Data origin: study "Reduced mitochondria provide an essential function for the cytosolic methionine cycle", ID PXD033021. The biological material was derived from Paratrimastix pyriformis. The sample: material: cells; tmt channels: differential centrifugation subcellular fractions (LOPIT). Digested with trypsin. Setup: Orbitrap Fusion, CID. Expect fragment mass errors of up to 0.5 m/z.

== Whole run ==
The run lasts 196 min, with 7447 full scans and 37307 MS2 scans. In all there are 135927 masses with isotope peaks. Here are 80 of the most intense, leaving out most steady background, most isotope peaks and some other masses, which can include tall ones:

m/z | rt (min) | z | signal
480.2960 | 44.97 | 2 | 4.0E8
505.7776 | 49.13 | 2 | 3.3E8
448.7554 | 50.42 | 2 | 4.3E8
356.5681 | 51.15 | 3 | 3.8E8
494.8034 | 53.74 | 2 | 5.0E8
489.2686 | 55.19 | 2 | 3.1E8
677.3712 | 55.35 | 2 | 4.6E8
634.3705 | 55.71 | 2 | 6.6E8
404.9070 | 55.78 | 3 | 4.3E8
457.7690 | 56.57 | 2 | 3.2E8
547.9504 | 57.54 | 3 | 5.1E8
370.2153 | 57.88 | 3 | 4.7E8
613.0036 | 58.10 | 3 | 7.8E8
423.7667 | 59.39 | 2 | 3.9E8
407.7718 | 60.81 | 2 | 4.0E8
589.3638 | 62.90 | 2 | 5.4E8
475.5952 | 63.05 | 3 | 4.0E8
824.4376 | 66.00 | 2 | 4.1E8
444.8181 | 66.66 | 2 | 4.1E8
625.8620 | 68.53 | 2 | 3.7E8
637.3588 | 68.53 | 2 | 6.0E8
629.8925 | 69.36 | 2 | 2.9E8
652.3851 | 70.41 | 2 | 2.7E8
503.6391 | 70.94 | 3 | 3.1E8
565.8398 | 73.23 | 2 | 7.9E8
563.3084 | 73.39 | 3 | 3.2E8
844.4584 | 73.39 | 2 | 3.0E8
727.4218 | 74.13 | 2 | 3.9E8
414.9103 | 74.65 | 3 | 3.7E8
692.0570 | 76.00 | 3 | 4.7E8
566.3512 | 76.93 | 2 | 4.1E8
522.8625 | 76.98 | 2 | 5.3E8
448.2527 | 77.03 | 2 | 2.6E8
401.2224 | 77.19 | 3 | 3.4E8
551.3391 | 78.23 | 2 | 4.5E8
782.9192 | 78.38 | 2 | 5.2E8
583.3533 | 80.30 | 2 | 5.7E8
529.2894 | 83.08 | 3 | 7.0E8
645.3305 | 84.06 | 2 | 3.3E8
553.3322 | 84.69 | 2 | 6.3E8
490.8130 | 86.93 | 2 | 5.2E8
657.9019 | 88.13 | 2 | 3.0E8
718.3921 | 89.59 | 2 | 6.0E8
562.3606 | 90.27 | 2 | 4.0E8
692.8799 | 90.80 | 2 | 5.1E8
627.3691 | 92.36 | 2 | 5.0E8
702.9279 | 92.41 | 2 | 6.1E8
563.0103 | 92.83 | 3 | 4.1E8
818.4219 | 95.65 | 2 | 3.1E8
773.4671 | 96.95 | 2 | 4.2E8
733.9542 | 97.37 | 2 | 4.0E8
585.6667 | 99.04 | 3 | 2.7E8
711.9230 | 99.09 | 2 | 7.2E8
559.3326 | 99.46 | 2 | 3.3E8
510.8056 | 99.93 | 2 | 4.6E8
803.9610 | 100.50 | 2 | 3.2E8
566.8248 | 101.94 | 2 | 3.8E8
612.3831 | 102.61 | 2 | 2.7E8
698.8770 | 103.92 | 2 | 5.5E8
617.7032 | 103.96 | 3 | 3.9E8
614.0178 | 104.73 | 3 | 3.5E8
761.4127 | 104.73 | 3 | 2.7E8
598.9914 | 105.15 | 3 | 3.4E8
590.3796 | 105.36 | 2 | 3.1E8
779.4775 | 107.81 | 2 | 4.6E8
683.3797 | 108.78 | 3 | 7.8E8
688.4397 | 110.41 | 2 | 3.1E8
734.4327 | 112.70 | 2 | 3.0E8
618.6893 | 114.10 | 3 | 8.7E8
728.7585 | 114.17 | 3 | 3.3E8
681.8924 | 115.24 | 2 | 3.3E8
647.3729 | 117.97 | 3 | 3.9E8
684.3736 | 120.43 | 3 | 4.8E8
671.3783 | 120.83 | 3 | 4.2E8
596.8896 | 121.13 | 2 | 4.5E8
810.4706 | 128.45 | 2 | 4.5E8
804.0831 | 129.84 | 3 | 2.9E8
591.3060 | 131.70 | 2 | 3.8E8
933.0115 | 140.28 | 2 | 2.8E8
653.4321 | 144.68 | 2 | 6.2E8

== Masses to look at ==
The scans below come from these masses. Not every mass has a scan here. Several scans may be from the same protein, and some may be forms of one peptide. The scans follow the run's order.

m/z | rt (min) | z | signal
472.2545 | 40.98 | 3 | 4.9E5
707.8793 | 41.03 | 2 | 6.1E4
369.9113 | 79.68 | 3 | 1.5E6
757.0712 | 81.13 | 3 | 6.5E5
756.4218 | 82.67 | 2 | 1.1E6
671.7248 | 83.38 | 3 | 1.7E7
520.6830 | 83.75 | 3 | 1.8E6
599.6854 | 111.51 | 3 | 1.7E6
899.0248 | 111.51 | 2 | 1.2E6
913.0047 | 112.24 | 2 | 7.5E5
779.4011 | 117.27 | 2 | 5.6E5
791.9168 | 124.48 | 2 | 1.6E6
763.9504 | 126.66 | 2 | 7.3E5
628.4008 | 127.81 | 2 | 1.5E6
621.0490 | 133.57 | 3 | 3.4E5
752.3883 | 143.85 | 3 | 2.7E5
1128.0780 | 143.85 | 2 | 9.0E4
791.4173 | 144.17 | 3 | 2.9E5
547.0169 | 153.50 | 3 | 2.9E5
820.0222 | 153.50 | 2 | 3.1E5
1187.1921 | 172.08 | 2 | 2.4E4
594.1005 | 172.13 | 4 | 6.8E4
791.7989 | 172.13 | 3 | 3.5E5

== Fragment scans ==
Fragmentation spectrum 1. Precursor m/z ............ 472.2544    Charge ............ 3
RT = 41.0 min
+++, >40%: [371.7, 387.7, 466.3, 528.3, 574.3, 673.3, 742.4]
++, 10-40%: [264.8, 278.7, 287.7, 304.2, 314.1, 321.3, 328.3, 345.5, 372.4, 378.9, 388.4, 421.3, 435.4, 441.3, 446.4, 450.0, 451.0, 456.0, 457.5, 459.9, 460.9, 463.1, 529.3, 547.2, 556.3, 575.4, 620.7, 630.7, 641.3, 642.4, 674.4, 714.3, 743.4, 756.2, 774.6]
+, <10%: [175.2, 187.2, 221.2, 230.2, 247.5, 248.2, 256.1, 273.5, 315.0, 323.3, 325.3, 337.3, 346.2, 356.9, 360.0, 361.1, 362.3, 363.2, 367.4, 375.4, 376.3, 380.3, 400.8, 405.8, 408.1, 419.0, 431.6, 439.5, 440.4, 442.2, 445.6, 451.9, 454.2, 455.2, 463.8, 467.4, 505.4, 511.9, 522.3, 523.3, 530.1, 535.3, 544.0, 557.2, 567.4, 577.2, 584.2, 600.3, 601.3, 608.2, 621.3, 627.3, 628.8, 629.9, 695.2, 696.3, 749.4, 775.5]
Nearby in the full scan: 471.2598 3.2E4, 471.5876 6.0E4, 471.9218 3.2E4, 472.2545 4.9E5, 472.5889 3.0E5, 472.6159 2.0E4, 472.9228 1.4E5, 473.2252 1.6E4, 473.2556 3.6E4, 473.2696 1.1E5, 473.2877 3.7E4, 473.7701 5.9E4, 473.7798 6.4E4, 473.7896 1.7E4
Fragment matches: 175.2 -> y1+, 264.8 -> y4++, 304.2 -> y2+, 321.3 -> y5++, 371.7 -> y6++, 378.9 -> b5-H2O++, 387.7 -> b5++, 421.3 -> y7++, 435.4 -> b6-H2O++, 441.3 -> y3+, 442.2 -> y3+ 13C, 466.3 -> prec-H2O+++, 528.3 -> y4+, 529.3 -> y4+ 13C, 556.3 -> b8++ or b3-H2O+, 574.3 -> b3+, 575.4 -> b3+ 13C, 641.3 -> y5+, 642.4 -> y5+ 13C, 673.3 -> b4+, 674.4 -> b4+ 13C, 742.4 -> y6+, 743.4 -> y6+ 13C
Putative peptide: [TMT6plex]-DQTVTLSHER (99%)
Protein: Tuftelin-interacting protein 11 (PAPYR_3200, A0ABQ8UQ14)

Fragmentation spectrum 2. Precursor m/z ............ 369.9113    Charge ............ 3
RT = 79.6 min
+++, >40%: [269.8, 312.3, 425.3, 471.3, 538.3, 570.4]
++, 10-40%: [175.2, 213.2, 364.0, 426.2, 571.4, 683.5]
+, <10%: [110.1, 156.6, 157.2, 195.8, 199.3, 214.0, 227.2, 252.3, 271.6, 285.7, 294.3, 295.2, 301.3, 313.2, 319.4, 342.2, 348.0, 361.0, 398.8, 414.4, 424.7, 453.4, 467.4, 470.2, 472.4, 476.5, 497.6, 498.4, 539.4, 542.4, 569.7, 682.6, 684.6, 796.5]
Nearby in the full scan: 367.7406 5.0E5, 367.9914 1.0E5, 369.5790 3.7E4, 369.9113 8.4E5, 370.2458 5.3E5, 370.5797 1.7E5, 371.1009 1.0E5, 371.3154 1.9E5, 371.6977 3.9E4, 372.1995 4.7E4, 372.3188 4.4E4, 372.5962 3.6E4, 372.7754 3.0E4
Fragment matches: 110.1 -> imm H, 156.6 -> y2++, 175.2 -> y1+, 213.2 -> y3++ or y5+++, 269.8 -> y4++, 285.7 -> b4++, 294.3 -> y2-H2O+, 312.3 -> y2+, 319.4 -> y5++, 342.2 -> b5++, 348.0 -> y6++, 364.0 -> prec-H2O+++, 414.4 -> b2+, 425.3 -> y3+, 426.2 -> y3+ 13C, 467.4 -> b7++, 471.3 -> b3+, 472.4 -> b3+ 13C, 538.3 -> y4+, 539.4 -> y4+ 13C, 570.4 -> b4+, 571.4 -> b4+ 13C, 683.5 -> b5+, 684.6 -> b5+ 13C, 796.5 -> b6+
Putative peptide: [TMT6plex]-ALGVLLHR (99%)
Protein: DNA damage-binding protein 1 (PAPYR_6140, A0ABQ8UL21)

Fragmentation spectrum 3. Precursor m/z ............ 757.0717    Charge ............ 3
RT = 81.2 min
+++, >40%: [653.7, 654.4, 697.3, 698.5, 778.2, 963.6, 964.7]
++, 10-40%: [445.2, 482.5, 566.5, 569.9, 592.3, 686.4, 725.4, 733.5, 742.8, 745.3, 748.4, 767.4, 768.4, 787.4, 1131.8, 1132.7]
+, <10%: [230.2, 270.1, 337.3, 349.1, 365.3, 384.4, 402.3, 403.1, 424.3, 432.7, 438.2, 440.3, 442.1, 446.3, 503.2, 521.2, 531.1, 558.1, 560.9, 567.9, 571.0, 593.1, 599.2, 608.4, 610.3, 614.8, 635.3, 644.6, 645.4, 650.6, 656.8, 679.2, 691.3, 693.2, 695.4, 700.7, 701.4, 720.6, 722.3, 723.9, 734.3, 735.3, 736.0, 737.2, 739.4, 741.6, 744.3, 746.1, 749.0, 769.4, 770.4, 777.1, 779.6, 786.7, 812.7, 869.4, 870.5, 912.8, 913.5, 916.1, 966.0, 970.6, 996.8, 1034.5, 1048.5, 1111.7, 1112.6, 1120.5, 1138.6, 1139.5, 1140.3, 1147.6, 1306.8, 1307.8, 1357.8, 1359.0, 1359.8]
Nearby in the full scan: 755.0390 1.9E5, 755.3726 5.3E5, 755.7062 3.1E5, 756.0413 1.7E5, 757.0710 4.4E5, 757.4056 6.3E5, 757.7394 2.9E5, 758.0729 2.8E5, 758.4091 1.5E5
Fragment matches: 440.3 -> y4+, 445.2 -> b2+, 446.3 -> b2+ 13C, 482.5 -> b8++, 521.2 -> y10++, 566.5 -> b10++, 569.9 -> y11++, 653.7 -> y13++, 697.3 -> y6+, 739.4 -> a6+, 767.4 -> b6+, 768.4 -> y7+, 769.4 -> y7+ 13C, 778.2 -> b15-H2O++, 869.4 -> y8+, 870.5 -> y8+ 13C, 963.6 -> b8+, 964.7 -> b8+ 13C, 970.6 -> y9+, 1131.8 -> b10+, 1132.7 -> b10+ 13C, 1138.6 -> y11+, 1306.8 -> y13+
Putative peptide: [TMT6plex]-SQPGPAPVPAPATTAPC[Carbamidomethyl]PPAR (99%)
Protein: WWE domain-containing protein (PAPYR_10033, A0ABQ8UAN2)

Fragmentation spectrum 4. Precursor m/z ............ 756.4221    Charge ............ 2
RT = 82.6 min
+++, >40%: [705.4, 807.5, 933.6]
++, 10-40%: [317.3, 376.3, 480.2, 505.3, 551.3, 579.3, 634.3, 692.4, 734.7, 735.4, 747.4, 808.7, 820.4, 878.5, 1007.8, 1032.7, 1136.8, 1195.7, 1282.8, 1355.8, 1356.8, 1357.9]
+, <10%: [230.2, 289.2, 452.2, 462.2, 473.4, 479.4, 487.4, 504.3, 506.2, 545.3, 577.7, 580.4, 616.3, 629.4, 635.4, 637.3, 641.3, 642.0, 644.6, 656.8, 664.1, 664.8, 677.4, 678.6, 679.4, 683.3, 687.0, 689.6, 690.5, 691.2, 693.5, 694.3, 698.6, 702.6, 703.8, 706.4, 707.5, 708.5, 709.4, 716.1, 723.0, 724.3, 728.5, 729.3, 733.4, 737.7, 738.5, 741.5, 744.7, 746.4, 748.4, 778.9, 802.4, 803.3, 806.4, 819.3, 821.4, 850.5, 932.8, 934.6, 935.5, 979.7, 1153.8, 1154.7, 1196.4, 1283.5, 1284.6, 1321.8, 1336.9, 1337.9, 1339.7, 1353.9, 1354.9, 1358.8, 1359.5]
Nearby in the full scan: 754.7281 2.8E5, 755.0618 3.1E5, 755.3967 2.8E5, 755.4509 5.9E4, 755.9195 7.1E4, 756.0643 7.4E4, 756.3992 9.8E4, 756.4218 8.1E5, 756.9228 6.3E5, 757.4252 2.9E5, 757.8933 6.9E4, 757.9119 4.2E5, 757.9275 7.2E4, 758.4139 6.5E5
Fragment matches: 289.2 -> a1+, 317.3 -> b1+, 376.3 -> y1+, 452.2 -> a2+, 462.2 -> b2-H2O+, 480.2 -> b2+, 487.4 -> y2-H2O+, 505.3 -> y2+, 506.2 -> y2+ 13C, 551.3 -> a3+, 579.3 -> b3+, 580.4 -> b3+ 13C, 634.3 -> y3+, 635.4 -> y3+ 13C, 692.4 -> b4+, 693.5 -> b4+ 13C, 705.4 -> y4+, 706.4 -> y4+ 13C, 747.4 -> prec-H2O++, 803.3 -> y5-NH3+, 807.5 -> b5+, 820.4 -> y5+, 821.4 -> y5+ 13C, 878.5 -> b6+, 933.6 -> y6+, 934.6 -> y6+ 13C, 1007.8 -> b7+, 1032.7 -> y7+, 1136.8 -> b8+, 1195.7 -> y8+
Putative peptide: [TMT6plex]-SYVIDAEEK[TMT6plex] (99%)
Protein: DNA damage-binding protein 1 (PAPYR_6140, A0ABQ8UL21)

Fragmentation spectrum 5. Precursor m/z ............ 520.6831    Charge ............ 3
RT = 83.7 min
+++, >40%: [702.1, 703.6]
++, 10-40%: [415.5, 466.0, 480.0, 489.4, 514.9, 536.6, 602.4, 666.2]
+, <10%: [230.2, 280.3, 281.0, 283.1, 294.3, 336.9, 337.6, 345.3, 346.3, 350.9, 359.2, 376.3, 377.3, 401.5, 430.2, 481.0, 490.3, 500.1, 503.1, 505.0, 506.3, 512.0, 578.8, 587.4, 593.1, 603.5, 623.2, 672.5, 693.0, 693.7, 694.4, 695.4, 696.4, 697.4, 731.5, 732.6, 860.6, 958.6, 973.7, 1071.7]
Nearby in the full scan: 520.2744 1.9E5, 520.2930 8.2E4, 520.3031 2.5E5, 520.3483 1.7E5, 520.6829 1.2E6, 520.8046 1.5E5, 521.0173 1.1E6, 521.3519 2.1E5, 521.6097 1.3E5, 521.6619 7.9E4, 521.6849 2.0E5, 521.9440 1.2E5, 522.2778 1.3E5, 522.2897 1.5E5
Fragment matches: 294.3 -> b1++, 350.9 -> b2++, 376.3 -> y1+, 377.3 -> y1+ 13C, 415.5 -> b3++, 480.0 -> b4++, 489.4 -> y2+, 490.3 -> y2+ 13C, 514.9 -> prec-H2O+++, 536.6 -> b5++, 593.1 -> b6++, 602.4 -> y3+, 603.5 -> y3+ 13C, 731.5 -> y4+, 732.6 -> y4+ 13C, 860.6 -> y5+, 958.6 -> b4+, 973.7 -> y6+, 1071.7 -> b5+
Putative peptide: [TMT6plex]-K[TMT6plex]IEEIIK[TMT6plex] (99%)
Protein: Vacuolar-sorting protein 54 (PAPYR_1858, A0ABQ8URH0)

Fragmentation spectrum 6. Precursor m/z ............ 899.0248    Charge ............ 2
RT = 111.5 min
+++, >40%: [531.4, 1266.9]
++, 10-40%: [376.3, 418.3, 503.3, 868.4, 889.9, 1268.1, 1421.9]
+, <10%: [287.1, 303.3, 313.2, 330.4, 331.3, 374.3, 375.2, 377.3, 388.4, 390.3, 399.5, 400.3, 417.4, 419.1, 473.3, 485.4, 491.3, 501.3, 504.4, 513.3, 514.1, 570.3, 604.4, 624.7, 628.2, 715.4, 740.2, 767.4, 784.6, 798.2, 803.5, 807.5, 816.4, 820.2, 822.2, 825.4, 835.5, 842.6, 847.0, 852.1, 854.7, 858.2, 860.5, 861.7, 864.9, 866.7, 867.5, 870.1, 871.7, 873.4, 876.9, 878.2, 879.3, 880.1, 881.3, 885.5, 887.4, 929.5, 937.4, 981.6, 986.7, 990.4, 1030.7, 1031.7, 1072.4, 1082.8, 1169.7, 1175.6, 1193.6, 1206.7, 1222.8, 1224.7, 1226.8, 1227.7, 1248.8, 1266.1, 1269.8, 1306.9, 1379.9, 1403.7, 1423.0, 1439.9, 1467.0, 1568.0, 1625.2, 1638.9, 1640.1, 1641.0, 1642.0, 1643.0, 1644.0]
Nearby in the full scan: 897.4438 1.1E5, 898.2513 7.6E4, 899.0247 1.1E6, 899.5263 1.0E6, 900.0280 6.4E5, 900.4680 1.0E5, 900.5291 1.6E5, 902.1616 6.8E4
Fragment matches: 331.3 -> b1+, 376.3 -> y1+, 377.3 -> y1+ 13C, 390.3 -> a2+, 400.3 -> b2-H2O+, 418.3 -> b2+, 419.1 -> b2+ 13C, 503.3 -> a3+, 513.3 -> b3-H2O+, 514.1 -> b3-H2O+ 13C, 531.4 -> b3+, 604.4 -> y3+, 767.4 -> y4+, 816.4 -> b6+, 868.4 -> y5+, 889.9 -> prec-H2O++, 929.5 -> b7+, 981.6 -> y6+, 1030.7 -> b8+, 1031.7 -> b8+ 13C, 1082.8 -> y7+, 1169.7 -> y8+, 1175.6 -> b9-H2O+, 1193.6 -> b9+, 1248.8 -> y9-H2O+, 1266.9 -> y9+, 1268.1 -> y9+ 13C, 1306.9 -> b10+, 1379.9 -> y10+, 1421.9 -> b11+, 1423.0 -> b11+ 13C, 1467.0 -> y11+
Putative peptide: [TMT6plex]-TSIPSTLTYIDK[TMT6plex] (99%)
Protein: DNA damage-binding protein 1 (PAPYR_6140, A0ABQ8UL21)

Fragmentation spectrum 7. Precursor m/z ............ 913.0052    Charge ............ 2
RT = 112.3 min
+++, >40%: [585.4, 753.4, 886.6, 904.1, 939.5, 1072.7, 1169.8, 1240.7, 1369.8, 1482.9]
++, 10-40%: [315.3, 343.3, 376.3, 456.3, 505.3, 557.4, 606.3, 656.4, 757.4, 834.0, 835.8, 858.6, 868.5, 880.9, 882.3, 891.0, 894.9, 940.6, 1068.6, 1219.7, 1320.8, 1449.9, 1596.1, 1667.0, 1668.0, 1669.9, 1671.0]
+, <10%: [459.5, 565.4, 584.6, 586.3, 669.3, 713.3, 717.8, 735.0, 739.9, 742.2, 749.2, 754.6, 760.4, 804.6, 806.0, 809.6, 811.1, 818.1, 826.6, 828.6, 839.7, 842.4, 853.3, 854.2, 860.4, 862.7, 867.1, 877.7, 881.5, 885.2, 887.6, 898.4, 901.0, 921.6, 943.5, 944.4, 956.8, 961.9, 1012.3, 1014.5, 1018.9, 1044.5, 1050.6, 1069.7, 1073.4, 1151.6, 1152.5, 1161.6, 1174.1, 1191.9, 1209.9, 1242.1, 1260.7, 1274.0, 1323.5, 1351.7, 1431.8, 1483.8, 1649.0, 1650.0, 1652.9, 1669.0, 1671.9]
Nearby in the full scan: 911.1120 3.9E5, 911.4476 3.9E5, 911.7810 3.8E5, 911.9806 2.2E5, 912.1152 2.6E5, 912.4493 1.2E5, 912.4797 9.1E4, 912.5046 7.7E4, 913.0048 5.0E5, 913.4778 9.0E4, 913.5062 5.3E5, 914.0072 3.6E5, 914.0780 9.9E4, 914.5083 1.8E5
Fragment matches: 315.3 -> a1+, 343.3 -> b1+, 376.3 -> y1+, 456.3 -> b2+, 505.3 -> y2+, 557.4 -> a3+, 585.4 -> b3+, 586.3 -> b3+ 13C, 606.3 -> y3+, 656.4 -> b4+, 753.4 -> y4+, 754.6 -> y4+ 13C, 757.4 -> b5+, 858.6 -> a6+, 868.5 -> b6-H2O+, 882.3 -> y5+, 886.6 -> b6+, 887.6 -> b6+ 13C, 904.1 -> prec-H2O++, 921.6 -> y6-H2O+, 939.5 -> y6+, 940.6 -> y6+ 13C, 943.5 -> b7+, 944.4 -> b7+ 13C, 1050.6 -> y7-H2O+, 1068.6 -> y7+, 1069.7 -> y7+ 13C, 1072.7 -> b8+, 1151.6 -> y8-H2O+, 1169.8 -> y8+, 1219.7 -> b9+, 1240.7 -> y9+, 1320.8 -> b10+, 1351.7 -> y10-H2O+, 1369.8 -> y10+, 1431.8 -> b11-H2O+, 1449.9 -> b11+, 1482.9 -> y11+, 1483.8 -> y11+ 13C
Putative peptide: [TMT6plex]-LLEATEGEFTEK[TMT6plex] (99%)
Protein: Vacuolar-sorting protein 54 (PAPYR_1858, A0ABQ8URH0)

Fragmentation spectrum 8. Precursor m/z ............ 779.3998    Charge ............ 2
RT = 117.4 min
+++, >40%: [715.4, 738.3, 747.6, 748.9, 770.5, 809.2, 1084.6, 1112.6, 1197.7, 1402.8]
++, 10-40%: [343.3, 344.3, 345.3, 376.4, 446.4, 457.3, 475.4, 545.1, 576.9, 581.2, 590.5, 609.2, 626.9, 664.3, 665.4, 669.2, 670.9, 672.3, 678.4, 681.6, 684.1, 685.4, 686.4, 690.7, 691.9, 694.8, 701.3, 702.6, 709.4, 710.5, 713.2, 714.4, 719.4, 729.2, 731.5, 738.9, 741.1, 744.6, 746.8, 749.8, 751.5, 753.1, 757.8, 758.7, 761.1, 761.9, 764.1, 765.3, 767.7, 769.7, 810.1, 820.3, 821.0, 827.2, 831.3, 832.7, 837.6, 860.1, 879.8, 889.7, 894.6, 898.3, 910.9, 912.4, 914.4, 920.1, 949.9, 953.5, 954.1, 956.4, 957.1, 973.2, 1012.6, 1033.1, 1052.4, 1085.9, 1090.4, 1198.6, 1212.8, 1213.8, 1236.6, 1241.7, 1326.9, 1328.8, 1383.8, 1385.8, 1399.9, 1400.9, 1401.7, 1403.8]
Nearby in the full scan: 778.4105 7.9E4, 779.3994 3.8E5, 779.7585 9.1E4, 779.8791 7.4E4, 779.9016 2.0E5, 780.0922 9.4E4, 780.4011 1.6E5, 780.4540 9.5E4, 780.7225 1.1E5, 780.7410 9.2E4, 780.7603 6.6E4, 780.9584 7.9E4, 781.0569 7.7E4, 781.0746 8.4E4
Fragment matches: 446.4 -> b2+, 475.4 -> y7++, 581.2 -> a3+, 609.2 -> b3+, 738.3 -> b4+, 770.5 -> prec-H2O++, 809.2 -> b5+, 810.1 -> b5+ 13C, 820.3 -> y6+, 956.4 -> b6+, 1084.6 -> b7+, 1112.6 -> y8+, 1197.7 -> b8+, 1198.6 -> b8+ 13C, 1241.7 -> y9+, 1383.8 -> b9+
Putative peptide: [TMT6plex]-SEYEAFQLWR (99%)
Protein: Tuftelin-interacting protein 11 (PAPYR_3200, A0ABQ8UQ14)

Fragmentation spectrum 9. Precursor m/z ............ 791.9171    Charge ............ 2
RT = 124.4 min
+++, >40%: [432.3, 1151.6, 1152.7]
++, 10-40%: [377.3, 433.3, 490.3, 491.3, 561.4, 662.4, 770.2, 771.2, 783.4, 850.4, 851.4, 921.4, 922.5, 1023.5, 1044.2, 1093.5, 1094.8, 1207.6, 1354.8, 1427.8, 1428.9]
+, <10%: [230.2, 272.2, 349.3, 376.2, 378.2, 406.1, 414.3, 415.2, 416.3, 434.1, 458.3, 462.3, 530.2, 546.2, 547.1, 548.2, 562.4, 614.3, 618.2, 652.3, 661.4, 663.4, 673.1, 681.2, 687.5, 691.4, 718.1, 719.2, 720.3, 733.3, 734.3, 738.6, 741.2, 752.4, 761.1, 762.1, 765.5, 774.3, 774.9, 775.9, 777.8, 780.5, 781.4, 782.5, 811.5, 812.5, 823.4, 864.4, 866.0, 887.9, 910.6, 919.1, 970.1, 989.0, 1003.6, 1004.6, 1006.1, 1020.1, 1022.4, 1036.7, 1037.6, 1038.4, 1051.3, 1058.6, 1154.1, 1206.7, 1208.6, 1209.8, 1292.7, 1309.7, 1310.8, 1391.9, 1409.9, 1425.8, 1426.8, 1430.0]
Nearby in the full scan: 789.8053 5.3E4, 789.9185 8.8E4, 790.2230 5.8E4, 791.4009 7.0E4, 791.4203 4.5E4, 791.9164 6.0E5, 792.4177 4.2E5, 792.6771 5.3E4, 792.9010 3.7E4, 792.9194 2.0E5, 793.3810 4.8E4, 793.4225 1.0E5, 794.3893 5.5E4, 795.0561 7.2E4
Fragment matches: 349.3 -> a1+, 377.3 -> b1+, 378.2 -> b1+ 13C, 414.3 -> y4-H2O+, 432.3 -> y4+, 433.3 -> y4+ 13C, 462.3 -> a2+, 490.3 -> b2+, 530.2 -> y5-NH3+, 561.4 -> b3+, 562.4 -> b3+ 13C, 662.4 -> b4+, 691.4 -> a5+, 733.3 -> y6+, 734.3 -> y6+ 13C, 783.4 -> prec-H2O++, 850.4 -> b6+, 864.4 -> y7+, 921.4 -> y8+, 1022.4 -> y9+, 1036.7 -> b7+, 1093.5 -> y10+, 1151.6 -> b8+, 1206.7 -> y11+, 1309.7 -> b10+
Putative peptide: [TMT6plex]-FLATGMWDGTVR (99%)
Protein: DNA damage-binding protein 1 (PAPYR_6140, A0ABQ8UL21)

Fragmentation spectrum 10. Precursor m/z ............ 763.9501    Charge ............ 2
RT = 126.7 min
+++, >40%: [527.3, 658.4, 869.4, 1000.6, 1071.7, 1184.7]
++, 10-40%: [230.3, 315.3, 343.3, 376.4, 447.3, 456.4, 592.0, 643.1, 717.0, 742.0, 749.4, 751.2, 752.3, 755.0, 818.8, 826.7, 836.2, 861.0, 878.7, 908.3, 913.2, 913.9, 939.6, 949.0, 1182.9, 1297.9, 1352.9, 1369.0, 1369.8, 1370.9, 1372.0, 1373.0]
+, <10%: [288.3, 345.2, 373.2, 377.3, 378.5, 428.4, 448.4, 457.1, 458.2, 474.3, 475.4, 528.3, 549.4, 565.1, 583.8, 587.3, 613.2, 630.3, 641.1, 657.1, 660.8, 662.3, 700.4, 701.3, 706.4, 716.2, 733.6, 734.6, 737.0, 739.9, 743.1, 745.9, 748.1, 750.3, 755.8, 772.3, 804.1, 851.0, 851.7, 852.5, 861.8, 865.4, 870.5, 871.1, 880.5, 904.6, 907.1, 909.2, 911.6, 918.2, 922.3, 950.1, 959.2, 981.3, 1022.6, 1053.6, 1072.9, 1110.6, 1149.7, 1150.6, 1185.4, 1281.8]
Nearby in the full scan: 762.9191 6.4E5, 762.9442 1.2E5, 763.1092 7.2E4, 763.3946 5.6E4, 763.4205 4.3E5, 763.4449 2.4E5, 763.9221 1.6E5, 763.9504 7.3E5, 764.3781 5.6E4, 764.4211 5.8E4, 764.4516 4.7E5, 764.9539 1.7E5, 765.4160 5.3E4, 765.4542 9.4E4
Fragment matches: 315.3 -> a1+, 343.3 -> b1+, 345.2 -> y3+, 428.4 -> a2+, 456.4 -> b2+, 474.3 -> y4+, 527.3 -> b3+, 528.3 -> b3+ 13C, 658.4 -> b4+, 701.3 -> y6+, 755.0 -> prec-H2O++, 826.7 -> b6+, 869.4 -> y8+, 870.5 -> y8+ 13C, 911.6 -> a7+, 939.6 -> b7+, 1000.6 -> y9+, 1071.7 -> y10+, 1182.9 -> b9+, 1184.7 -> y11+, 1281.8 -> b10+, 1352.9 -> b11+
Putative peptide: [TMT6plex]-LLAMPALNEVAR (99%)
Protein: DNA damage-binding protein 1 (PAPYR_6140, A0ABQ8UL21)

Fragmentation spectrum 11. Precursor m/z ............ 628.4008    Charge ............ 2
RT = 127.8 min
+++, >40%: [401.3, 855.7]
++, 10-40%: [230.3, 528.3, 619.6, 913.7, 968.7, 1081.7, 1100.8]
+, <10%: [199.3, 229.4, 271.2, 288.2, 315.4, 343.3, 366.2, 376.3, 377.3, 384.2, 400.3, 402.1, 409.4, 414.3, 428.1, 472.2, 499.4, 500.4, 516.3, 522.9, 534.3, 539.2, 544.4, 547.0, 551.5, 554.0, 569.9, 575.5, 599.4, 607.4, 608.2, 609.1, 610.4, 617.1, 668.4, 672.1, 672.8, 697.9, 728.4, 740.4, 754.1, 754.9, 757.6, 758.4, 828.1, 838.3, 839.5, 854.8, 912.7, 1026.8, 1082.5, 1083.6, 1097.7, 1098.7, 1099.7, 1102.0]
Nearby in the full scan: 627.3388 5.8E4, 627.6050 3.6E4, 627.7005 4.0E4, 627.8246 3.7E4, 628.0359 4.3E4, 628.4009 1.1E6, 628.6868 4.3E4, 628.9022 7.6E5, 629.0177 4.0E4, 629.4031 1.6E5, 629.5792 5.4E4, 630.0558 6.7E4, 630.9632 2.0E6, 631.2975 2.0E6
Fragment matches: 271.2 -> y2-NH3+, 288.2 -> y2+, 343.3 -> b1+, 384.2 -> y3-NH3+, 400.3 -> b2+, 401.3 -> y3+, 499.4 -> y4-NH3+, 516.3 -> y4+, 528.3 -> b3+, 599.4 -> a4+, 619.6 -> prec-H2O++, 728.4 -> y6+, 740.4 -> b5+, 855.7 -> b6+, 913.7 -> y8+, 968.7 -> b7+, 1081.7 -> b8+
Putative peptide: [TMT6plex]-IGQVLDIIR (99%)
Protein: Tuftelin-interacting protein 11 (PAPYR_3200, A0ABQ8UQ14)

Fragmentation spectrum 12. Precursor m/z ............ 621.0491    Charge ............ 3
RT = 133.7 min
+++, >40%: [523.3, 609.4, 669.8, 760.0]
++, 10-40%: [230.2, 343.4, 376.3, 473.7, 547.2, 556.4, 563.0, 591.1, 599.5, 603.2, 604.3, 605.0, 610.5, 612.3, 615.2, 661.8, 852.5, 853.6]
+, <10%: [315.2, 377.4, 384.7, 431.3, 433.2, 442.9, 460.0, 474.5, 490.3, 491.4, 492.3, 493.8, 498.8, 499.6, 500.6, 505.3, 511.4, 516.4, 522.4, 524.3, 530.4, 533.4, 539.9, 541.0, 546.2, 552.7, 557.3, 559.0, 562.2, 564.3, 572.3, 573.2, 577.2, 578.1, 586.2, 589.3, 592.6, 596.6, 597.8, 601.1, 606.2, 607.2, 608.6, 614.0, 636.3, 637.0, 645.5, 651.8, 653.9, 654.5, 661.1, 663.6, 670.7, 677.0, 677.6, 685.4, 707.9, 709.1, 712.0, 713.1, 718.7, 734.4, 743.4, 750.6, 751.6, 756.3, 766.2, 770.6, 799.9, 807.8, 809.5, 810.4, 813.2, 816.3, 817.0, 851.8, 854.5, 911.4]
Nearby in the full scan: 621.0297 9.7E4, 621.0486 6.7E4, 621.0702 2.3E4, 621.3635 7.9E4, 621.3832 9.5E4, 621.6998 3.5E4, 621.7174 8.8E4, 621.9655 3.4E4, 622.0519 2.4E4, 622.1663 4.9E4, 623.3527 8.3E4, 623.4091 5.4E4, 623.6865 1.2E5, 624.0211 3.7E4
Fragment matches: 343.4 -> b5++, 376.3 -> y1+, 377.4 -> y1+ 13C, 523.3 -> y2+, 524.3 -> y2+ 13C, 556.4 -> b10++, 615.2 -> prec-H2O+++, 669.8 -> b12++, 685.4 -> b5+, 743.4 -> b13++, 750.6 -> y4+, 751.6 -> y4+ 13C
Putative peptide: [TMT6plex]-AATVLAGANLNIFK[TMT6plex] (90%)
Protein: Vacuolar-sorting protein 54 (PAPYR_1858, A0ABQ8URH0)

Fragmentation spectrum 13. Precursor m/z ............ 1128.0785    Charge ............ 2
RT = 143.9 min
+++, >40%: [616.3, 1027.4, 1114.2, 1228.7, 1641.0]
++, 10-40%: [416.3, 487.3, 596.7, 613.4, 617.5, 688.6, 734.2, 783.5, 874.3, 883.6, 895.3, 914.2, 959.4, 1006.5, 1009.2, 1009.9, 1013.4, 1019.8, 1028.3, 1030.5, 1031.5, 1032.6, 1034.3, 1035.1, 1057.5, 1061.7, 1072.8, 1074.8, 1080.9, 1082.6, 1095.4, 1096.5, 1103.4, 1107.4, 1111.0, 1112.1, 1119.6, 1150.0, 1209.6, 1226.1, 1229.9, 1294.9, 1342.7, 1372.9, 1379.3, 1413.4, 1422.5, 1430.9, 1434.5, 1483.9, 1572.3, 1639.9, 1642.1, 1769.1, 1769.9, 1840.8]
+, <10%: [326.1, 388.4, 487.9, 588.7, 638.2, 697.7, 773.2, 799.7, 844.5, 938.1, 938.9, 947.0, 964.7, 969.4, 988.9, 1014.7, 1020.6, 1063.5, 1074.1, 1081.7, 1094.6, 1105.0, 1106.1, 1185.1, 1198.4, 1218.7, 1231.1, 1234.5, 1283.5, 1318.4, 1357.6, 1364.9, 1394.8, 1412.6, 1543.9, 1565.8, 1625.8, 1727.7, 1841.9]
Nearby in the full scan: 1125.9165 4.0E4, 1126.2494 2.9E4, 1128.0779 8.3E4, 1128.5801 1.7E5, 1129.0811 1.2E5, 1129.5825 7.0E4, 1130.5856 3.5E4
Fragment matches: 388.4 -> a1+, 416.3 -> b1+, 487.3 -> b2+, 613.4 -> y5+, 616.3 -> b3+, 844.5 -> y7+, 1027.4 -> b7+, 1028.3 -> b7+ 13C, 1030.5 -> y8+, 1228.7 -> y10+, 1229.9 -> y10+ 13C, 1342.7 -> y11+, 1394.8 -> b10-NH3+, 1412.6 -> y12-NH3+, 1625.8 -> b12-NH3+, 1639.9 -> y14+, 1769.1 -> y15+
Putative peptide: [TMT6plex]-WAEPLSNPTWAC[Carbamidomethyl]PLLDR (98%)
Protein: Tuftelin-interacting protein 11 (PAPYR_3200, A0ABQ8UQ14)

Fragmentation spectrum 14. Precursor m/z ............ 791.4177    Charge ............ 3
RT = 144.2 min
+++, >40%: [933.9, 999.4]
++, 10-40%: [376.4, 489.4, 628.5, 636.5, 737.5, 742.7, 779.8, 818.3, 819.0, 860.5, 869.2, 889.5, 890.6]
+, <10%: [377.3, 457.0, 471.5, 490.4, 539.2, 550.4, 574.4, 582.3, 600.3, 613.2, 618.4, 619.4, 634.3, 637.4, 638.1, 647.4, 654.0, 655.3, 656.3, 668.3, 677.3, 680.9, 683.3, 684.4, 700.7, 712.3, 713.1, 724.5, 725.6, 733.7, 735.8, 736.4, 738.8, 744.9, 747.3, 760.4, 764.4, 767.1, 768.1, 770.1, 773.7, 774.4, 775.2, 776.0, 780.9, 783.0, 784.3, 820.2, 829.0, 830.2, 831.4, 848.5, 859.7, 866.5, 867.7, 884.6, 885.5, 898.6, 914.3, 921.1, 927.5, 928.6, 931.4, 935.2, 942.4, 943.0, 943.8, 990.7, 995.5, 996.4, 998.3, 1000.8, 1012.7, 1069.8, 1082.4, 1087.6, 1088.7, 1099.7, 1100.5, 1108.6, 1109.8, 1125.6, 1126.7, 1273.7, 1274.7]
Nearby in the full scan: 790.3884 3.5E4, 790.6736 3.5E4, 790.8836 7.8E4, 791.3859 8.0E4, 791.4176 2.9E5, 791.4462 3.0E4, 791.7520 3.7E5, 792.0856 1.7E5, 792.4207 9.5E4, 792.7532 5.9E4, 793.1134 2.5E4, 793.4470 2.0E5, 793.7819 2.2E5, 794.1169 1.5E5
Fragment matches: 376.4 -> y1+, 377.3 -> y1+ 13C, 489.4 -> y2+, 628.5 -> b8-H2O++, 636.5 -> y3+, 647.4 -> b3+, 680.9 -> b9++, 737.5 -> y4+, 742.7 -> y10++, 744.9 -> b10++, 760.4 -> b4+, 818.3 -> b11++, 869.2 -> b12++, 884.6 -> y5+, 885.5 -> y5+ 13C, 889.5 -> b5+, 890.6 -> b5+ 13C, 933.9 -> b13-H2O++, 999.4 -> b14++, 1012.7 -> y6+, 1087.6 -> b7+, 1099.7 -> y7+, 1273.7 -> b8+, 1274.7 -> b8+ 13C
Putative peptide: [TMT6plex]-C[Carbamidomethyl]QELEPTWSQFTFLK[TMT6plex] (99%)
Protein: Vacuolar-sorting protein 54 (PAPYR_1858, A0ABQ8URH0)

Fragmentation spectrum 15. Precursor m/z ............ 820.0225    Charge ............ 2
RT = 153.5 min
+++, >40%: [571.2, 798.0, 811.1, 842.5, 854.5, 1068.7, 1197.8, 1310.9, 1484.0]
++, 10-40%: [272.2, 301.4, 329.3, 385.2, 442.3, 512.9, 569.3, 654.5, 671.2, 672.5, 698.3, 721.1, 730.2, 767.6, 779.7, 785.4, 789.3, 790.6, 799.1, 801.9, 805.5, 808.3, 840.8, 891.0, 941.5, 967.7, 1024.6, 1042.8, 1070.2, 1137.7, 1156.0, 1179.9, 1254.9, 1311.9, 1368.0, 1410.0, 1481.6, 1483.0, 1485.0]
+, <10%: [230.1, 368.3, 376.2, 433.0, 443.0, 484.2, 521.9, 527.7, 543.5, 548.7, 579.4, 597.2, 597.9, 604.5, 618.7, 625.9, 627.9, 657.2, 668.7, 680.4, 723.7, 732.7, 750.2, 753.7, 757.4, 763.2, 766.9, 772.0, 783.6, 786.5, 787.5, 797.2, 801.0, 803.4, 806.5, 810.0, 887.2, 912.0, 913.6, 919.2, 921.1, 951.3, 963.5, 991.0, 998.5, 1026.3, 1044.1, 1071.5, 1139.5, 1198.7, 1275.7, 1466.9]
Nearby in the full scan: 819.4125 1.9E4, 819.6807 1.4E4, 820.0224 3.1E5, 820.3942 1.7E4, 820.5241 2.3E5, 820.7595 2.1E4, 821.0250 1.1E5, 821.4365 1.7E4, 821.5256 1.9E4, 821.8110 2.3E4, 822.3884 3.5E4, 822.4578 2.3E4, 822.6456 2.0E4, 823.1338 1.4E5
Fragment matches: 272.2 -> y2+, 301.4 -> a1+, 329.3 -> b1+, 368.3 -> y3-NH3+, 385.2 -> y3+, 442.3 -> b2+, 543.5 -> a3+, 571.2 -> b3+, 579.4 -> y5-H2O+, 597.2 -> y5+, 654.5 -> b4-H2O+, 672.5 -> b4+, 680.4 -> y6-H2O+, 698.3 -> y6+, 757.4 -> a5+, 767.6 -> b5-H2O+, 785.4 -> b5+, 786.5 -> b5+ 13C, 811.1 -> prec-H2O++, 842.5 -> b6+, 854.5 -> y8+, 913.6 -> a7+, 941.5 -> b7+, 967.7 -> y9+, 1024.6 -> b8-H2O+, 1042.8 -> b8+, 1068.7 -> y10+, 1137.7 -> b9-H2O+, 1156.0 -> b9+, 1197.8 -> y11+, 1198.7 -> y11+ 13C, 1254.9 -> b10+, 1310.9 -> y12+, 1311.9 -> y12+ 13C, 1368.0 -> b11+
Putative peptide: [TMT6plex]-VLETLGVTLVLPR (99%)
Protein: Tuftelin-interacting protein 11 (PAPYR_3200, A0ABQ8UQ14)

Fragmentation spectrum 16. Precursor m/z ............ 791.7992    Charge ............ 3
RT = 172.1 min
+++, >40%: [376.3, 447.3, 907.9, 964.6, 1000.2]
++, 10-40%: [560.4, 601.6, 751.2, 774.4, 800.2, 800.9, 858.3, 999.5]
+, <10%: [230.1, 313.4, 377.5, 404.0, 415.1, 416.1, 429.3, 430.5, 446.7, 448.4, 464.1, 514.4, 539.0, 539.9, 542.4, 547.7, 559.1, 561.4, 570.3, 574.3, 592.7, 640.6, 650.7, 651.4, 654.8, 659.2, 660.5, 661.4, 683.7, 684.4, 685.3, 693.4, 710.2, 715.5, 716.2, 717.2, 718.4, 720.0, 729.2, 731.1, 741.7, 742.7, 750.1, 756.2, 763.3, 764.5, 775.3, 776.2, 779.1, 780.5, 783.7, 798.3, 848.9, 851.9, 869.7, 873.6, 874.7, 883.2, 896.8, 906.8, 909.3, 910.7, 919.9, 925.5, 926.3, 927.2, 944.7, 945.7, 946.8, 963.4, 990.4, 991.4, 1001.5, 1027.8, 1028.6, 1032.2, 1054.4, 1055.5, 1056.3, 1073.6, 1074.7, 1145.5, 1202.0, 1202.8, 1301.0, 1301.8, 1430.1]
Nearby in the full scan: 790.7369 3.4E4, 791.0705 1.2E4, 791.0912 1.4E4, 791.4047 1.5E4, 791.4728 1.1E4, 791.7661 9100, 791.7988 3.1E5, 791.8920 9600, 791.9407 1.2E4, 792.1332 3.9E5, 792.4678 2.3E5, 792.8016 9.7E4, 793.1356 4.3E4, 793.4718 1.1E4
Fragment matches: 376.3 -> y1+, 377.5 -> y1+ 13C, 447.3 -> y2+, 448.4 -> y2+ 13C, 560.4 -> y3+, 561.4 -> y3+ 13C, 601.6 -> b10++, 650.7 -> b11++, 660.5 -> y10++, 715.5 -> b12++ or y11-H2O++, 751.2 -> b13++, 774.4 -> y5+, 775.3 -> y5+ 13C, 780.5 -> b6-H2O+, 798.3 -> b6+, 800.9 -> b14++, 858.3 -> b15++, 873.6 -> y6+, 907.9 -> b16++, 944.7 -> y7+, 999.5 -> b18++
Putative peptide: [TMT6plex]-VGALIDAGQFVEAVDVIAK[TMT6plex] (99%)
Protein: Vacuolar-sorting protein 54 (PAPYR_1858, A0ABQ8URH0)

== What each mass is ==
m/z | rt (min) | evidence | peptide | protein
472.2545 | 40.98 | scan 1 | [TMT6plex]-DQTVTLSHER | Tuftelin-interacting protein 11 (A0ABQ8UQ14)
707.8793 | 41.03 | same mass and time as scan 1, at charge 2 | [TMT6plex]-DQTVTLSHER | Tuftelin-interacting protein 11 (A0ABQ8UQ14)
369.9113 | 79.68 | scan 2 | [TMT6plex]-ALGVLLHR | DNA damage-binding protein 1 (A0ABQ8UL21)
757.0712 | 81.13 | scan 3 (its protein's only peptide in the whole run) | [TMT6plex]-SQPGPAPVPAPATTAPC[Carbamidomethyl]PPAR | WWE domain-containing protein (A0ABQ8UAN2) (rests on one peptide)
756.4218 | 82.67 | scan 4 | [TMT6plex]-SYVIDAEEK[TMT6plex] | DNA damage-binding protein 1 (A0ABQ8UL21)
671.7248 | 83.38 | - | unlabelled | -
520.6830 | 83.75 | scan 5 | [TMT6plex]-K[TMT6plex]IEEIIK[TMT6plex] | Vacuolar-sorting protein 54 (A0ABQ8URH0)
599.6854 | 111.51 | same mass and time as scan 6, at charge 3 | [TMT6plex]-TSIPSTLTYIDK[TMT6plex] | DNA damage-binding protein 1 (A0ABQ8UL21)
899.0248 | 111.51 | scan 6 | [TMT6plex]-TSIPSTLTYIDK[TMT6plex] | DNA damage-binding protein 1 (A0ABQ8UL21)
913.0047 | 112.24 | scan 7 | [TMT6plex]-LLEATEGEFTEK[TMT6plex] | Vacuolar-sorting protein 54 (A0ABQ8URH0)
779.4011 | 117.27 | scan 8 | [TMT6plex]-SEYEAFQLWR | Tuftelin-interacting protein 11 (A0ABQ8UQ14)
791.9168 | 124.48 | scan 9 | [TMT6plex]-FLATGMWDGTVR | DNA damage-binding protein 1 (A0ABQ8UL21)
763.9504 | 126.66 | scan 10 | [TMT6plex]-LLAMPALNEVAR | DNA damage-binding protein 1 (A0ABQ8UL21)
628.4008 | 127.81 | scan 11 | [TMT6plex]-IGQVLDIIR | Tuftelin-interacting protein 11 (A0ABQ8UQ14)
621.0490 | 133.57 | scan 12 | [TMT6plex]-AATVLAGANLNIFK[TMT6plex] | Vacuolar-sorting protein 54 (A0ABQ8URH0)
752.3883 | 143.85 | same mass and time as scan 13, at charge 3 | [TMT6plex]-WAEPLSNPTWAC[Carbamidomethyl]PLLDR | Tuftelin-interacting protein 11 (A0ABQ8UQ14)
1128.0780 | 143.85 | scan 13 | [TMT6plex]-WAEPLSNPTWAC[Carbamidomethyl]PLLDR | Tuftelin-interacting protein 11 (A0ABQ8UQ14)
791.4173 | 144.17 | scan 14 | [TMT6plex]-C[Carbamidomethyl]QELEPTWSQFTFLK[TMT6plex] | Vacuolar-sorting protein 54 (A0ABQ8URH0)
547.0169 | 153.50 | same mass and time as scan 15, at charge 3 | [TMT6plex]-VLETLGVTLVLPR | Tuftelin-interacting protein 11 (A0ABQ8UQ14)
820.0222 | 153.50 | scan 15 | [TMT6plex]-VLETLGVTLVLPR | Tuftelin-interacting protein 11 (A0ABQ8UQ14)
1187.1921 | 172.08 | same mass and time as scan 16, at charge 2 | [TMT6plex]-VGALIDAGQFVEAVDVIAK[TMT6plex] | Vacuolar-sorting protein 54 (A0ABQ8URH0)
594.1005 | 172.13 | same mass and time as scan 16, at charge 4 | [TMT6plex]-VGALIDAGQFVEAVDVIAK[TMT6plex] | Vacuolar-sorting protein 54 (A0ABQ8URH0)
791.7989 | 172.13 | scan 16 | [TMT6plex]-VGALIDAGQFVEAVDVIAK[TMT6plex] | Vacuolar-sorting protein 54 (A0ABQ8URH0)

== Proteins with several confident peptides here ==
- Scans 1, 8, 11, 13 and 15: 5 peptides of Tuftelin-interacting protein 11 (PAPYR_3200, A0ABQ8UQ14). These scans cover residues 292-301, 344-352, 453-462, 480-496 and 612-624 of its 813 residues.
- Scans 2, 4, 6, 9 and 10: 5 peptides of DNA damage-binding protein 1 (PAPYR_6140, A0ABQ8UL21). These scans cover residues 189-197, 307-318, 605-628 and 781-788 of its 1175 residues.
- Scans 5, 7, 12, 14 and 16: 5 peptides of Vacuolar-sorting protein 54 (PAPYR_1858, A0ABQ8URH0). These scans cover residues 1218-1236, 1332-1365 and 1636-1649 of its 2316 residues.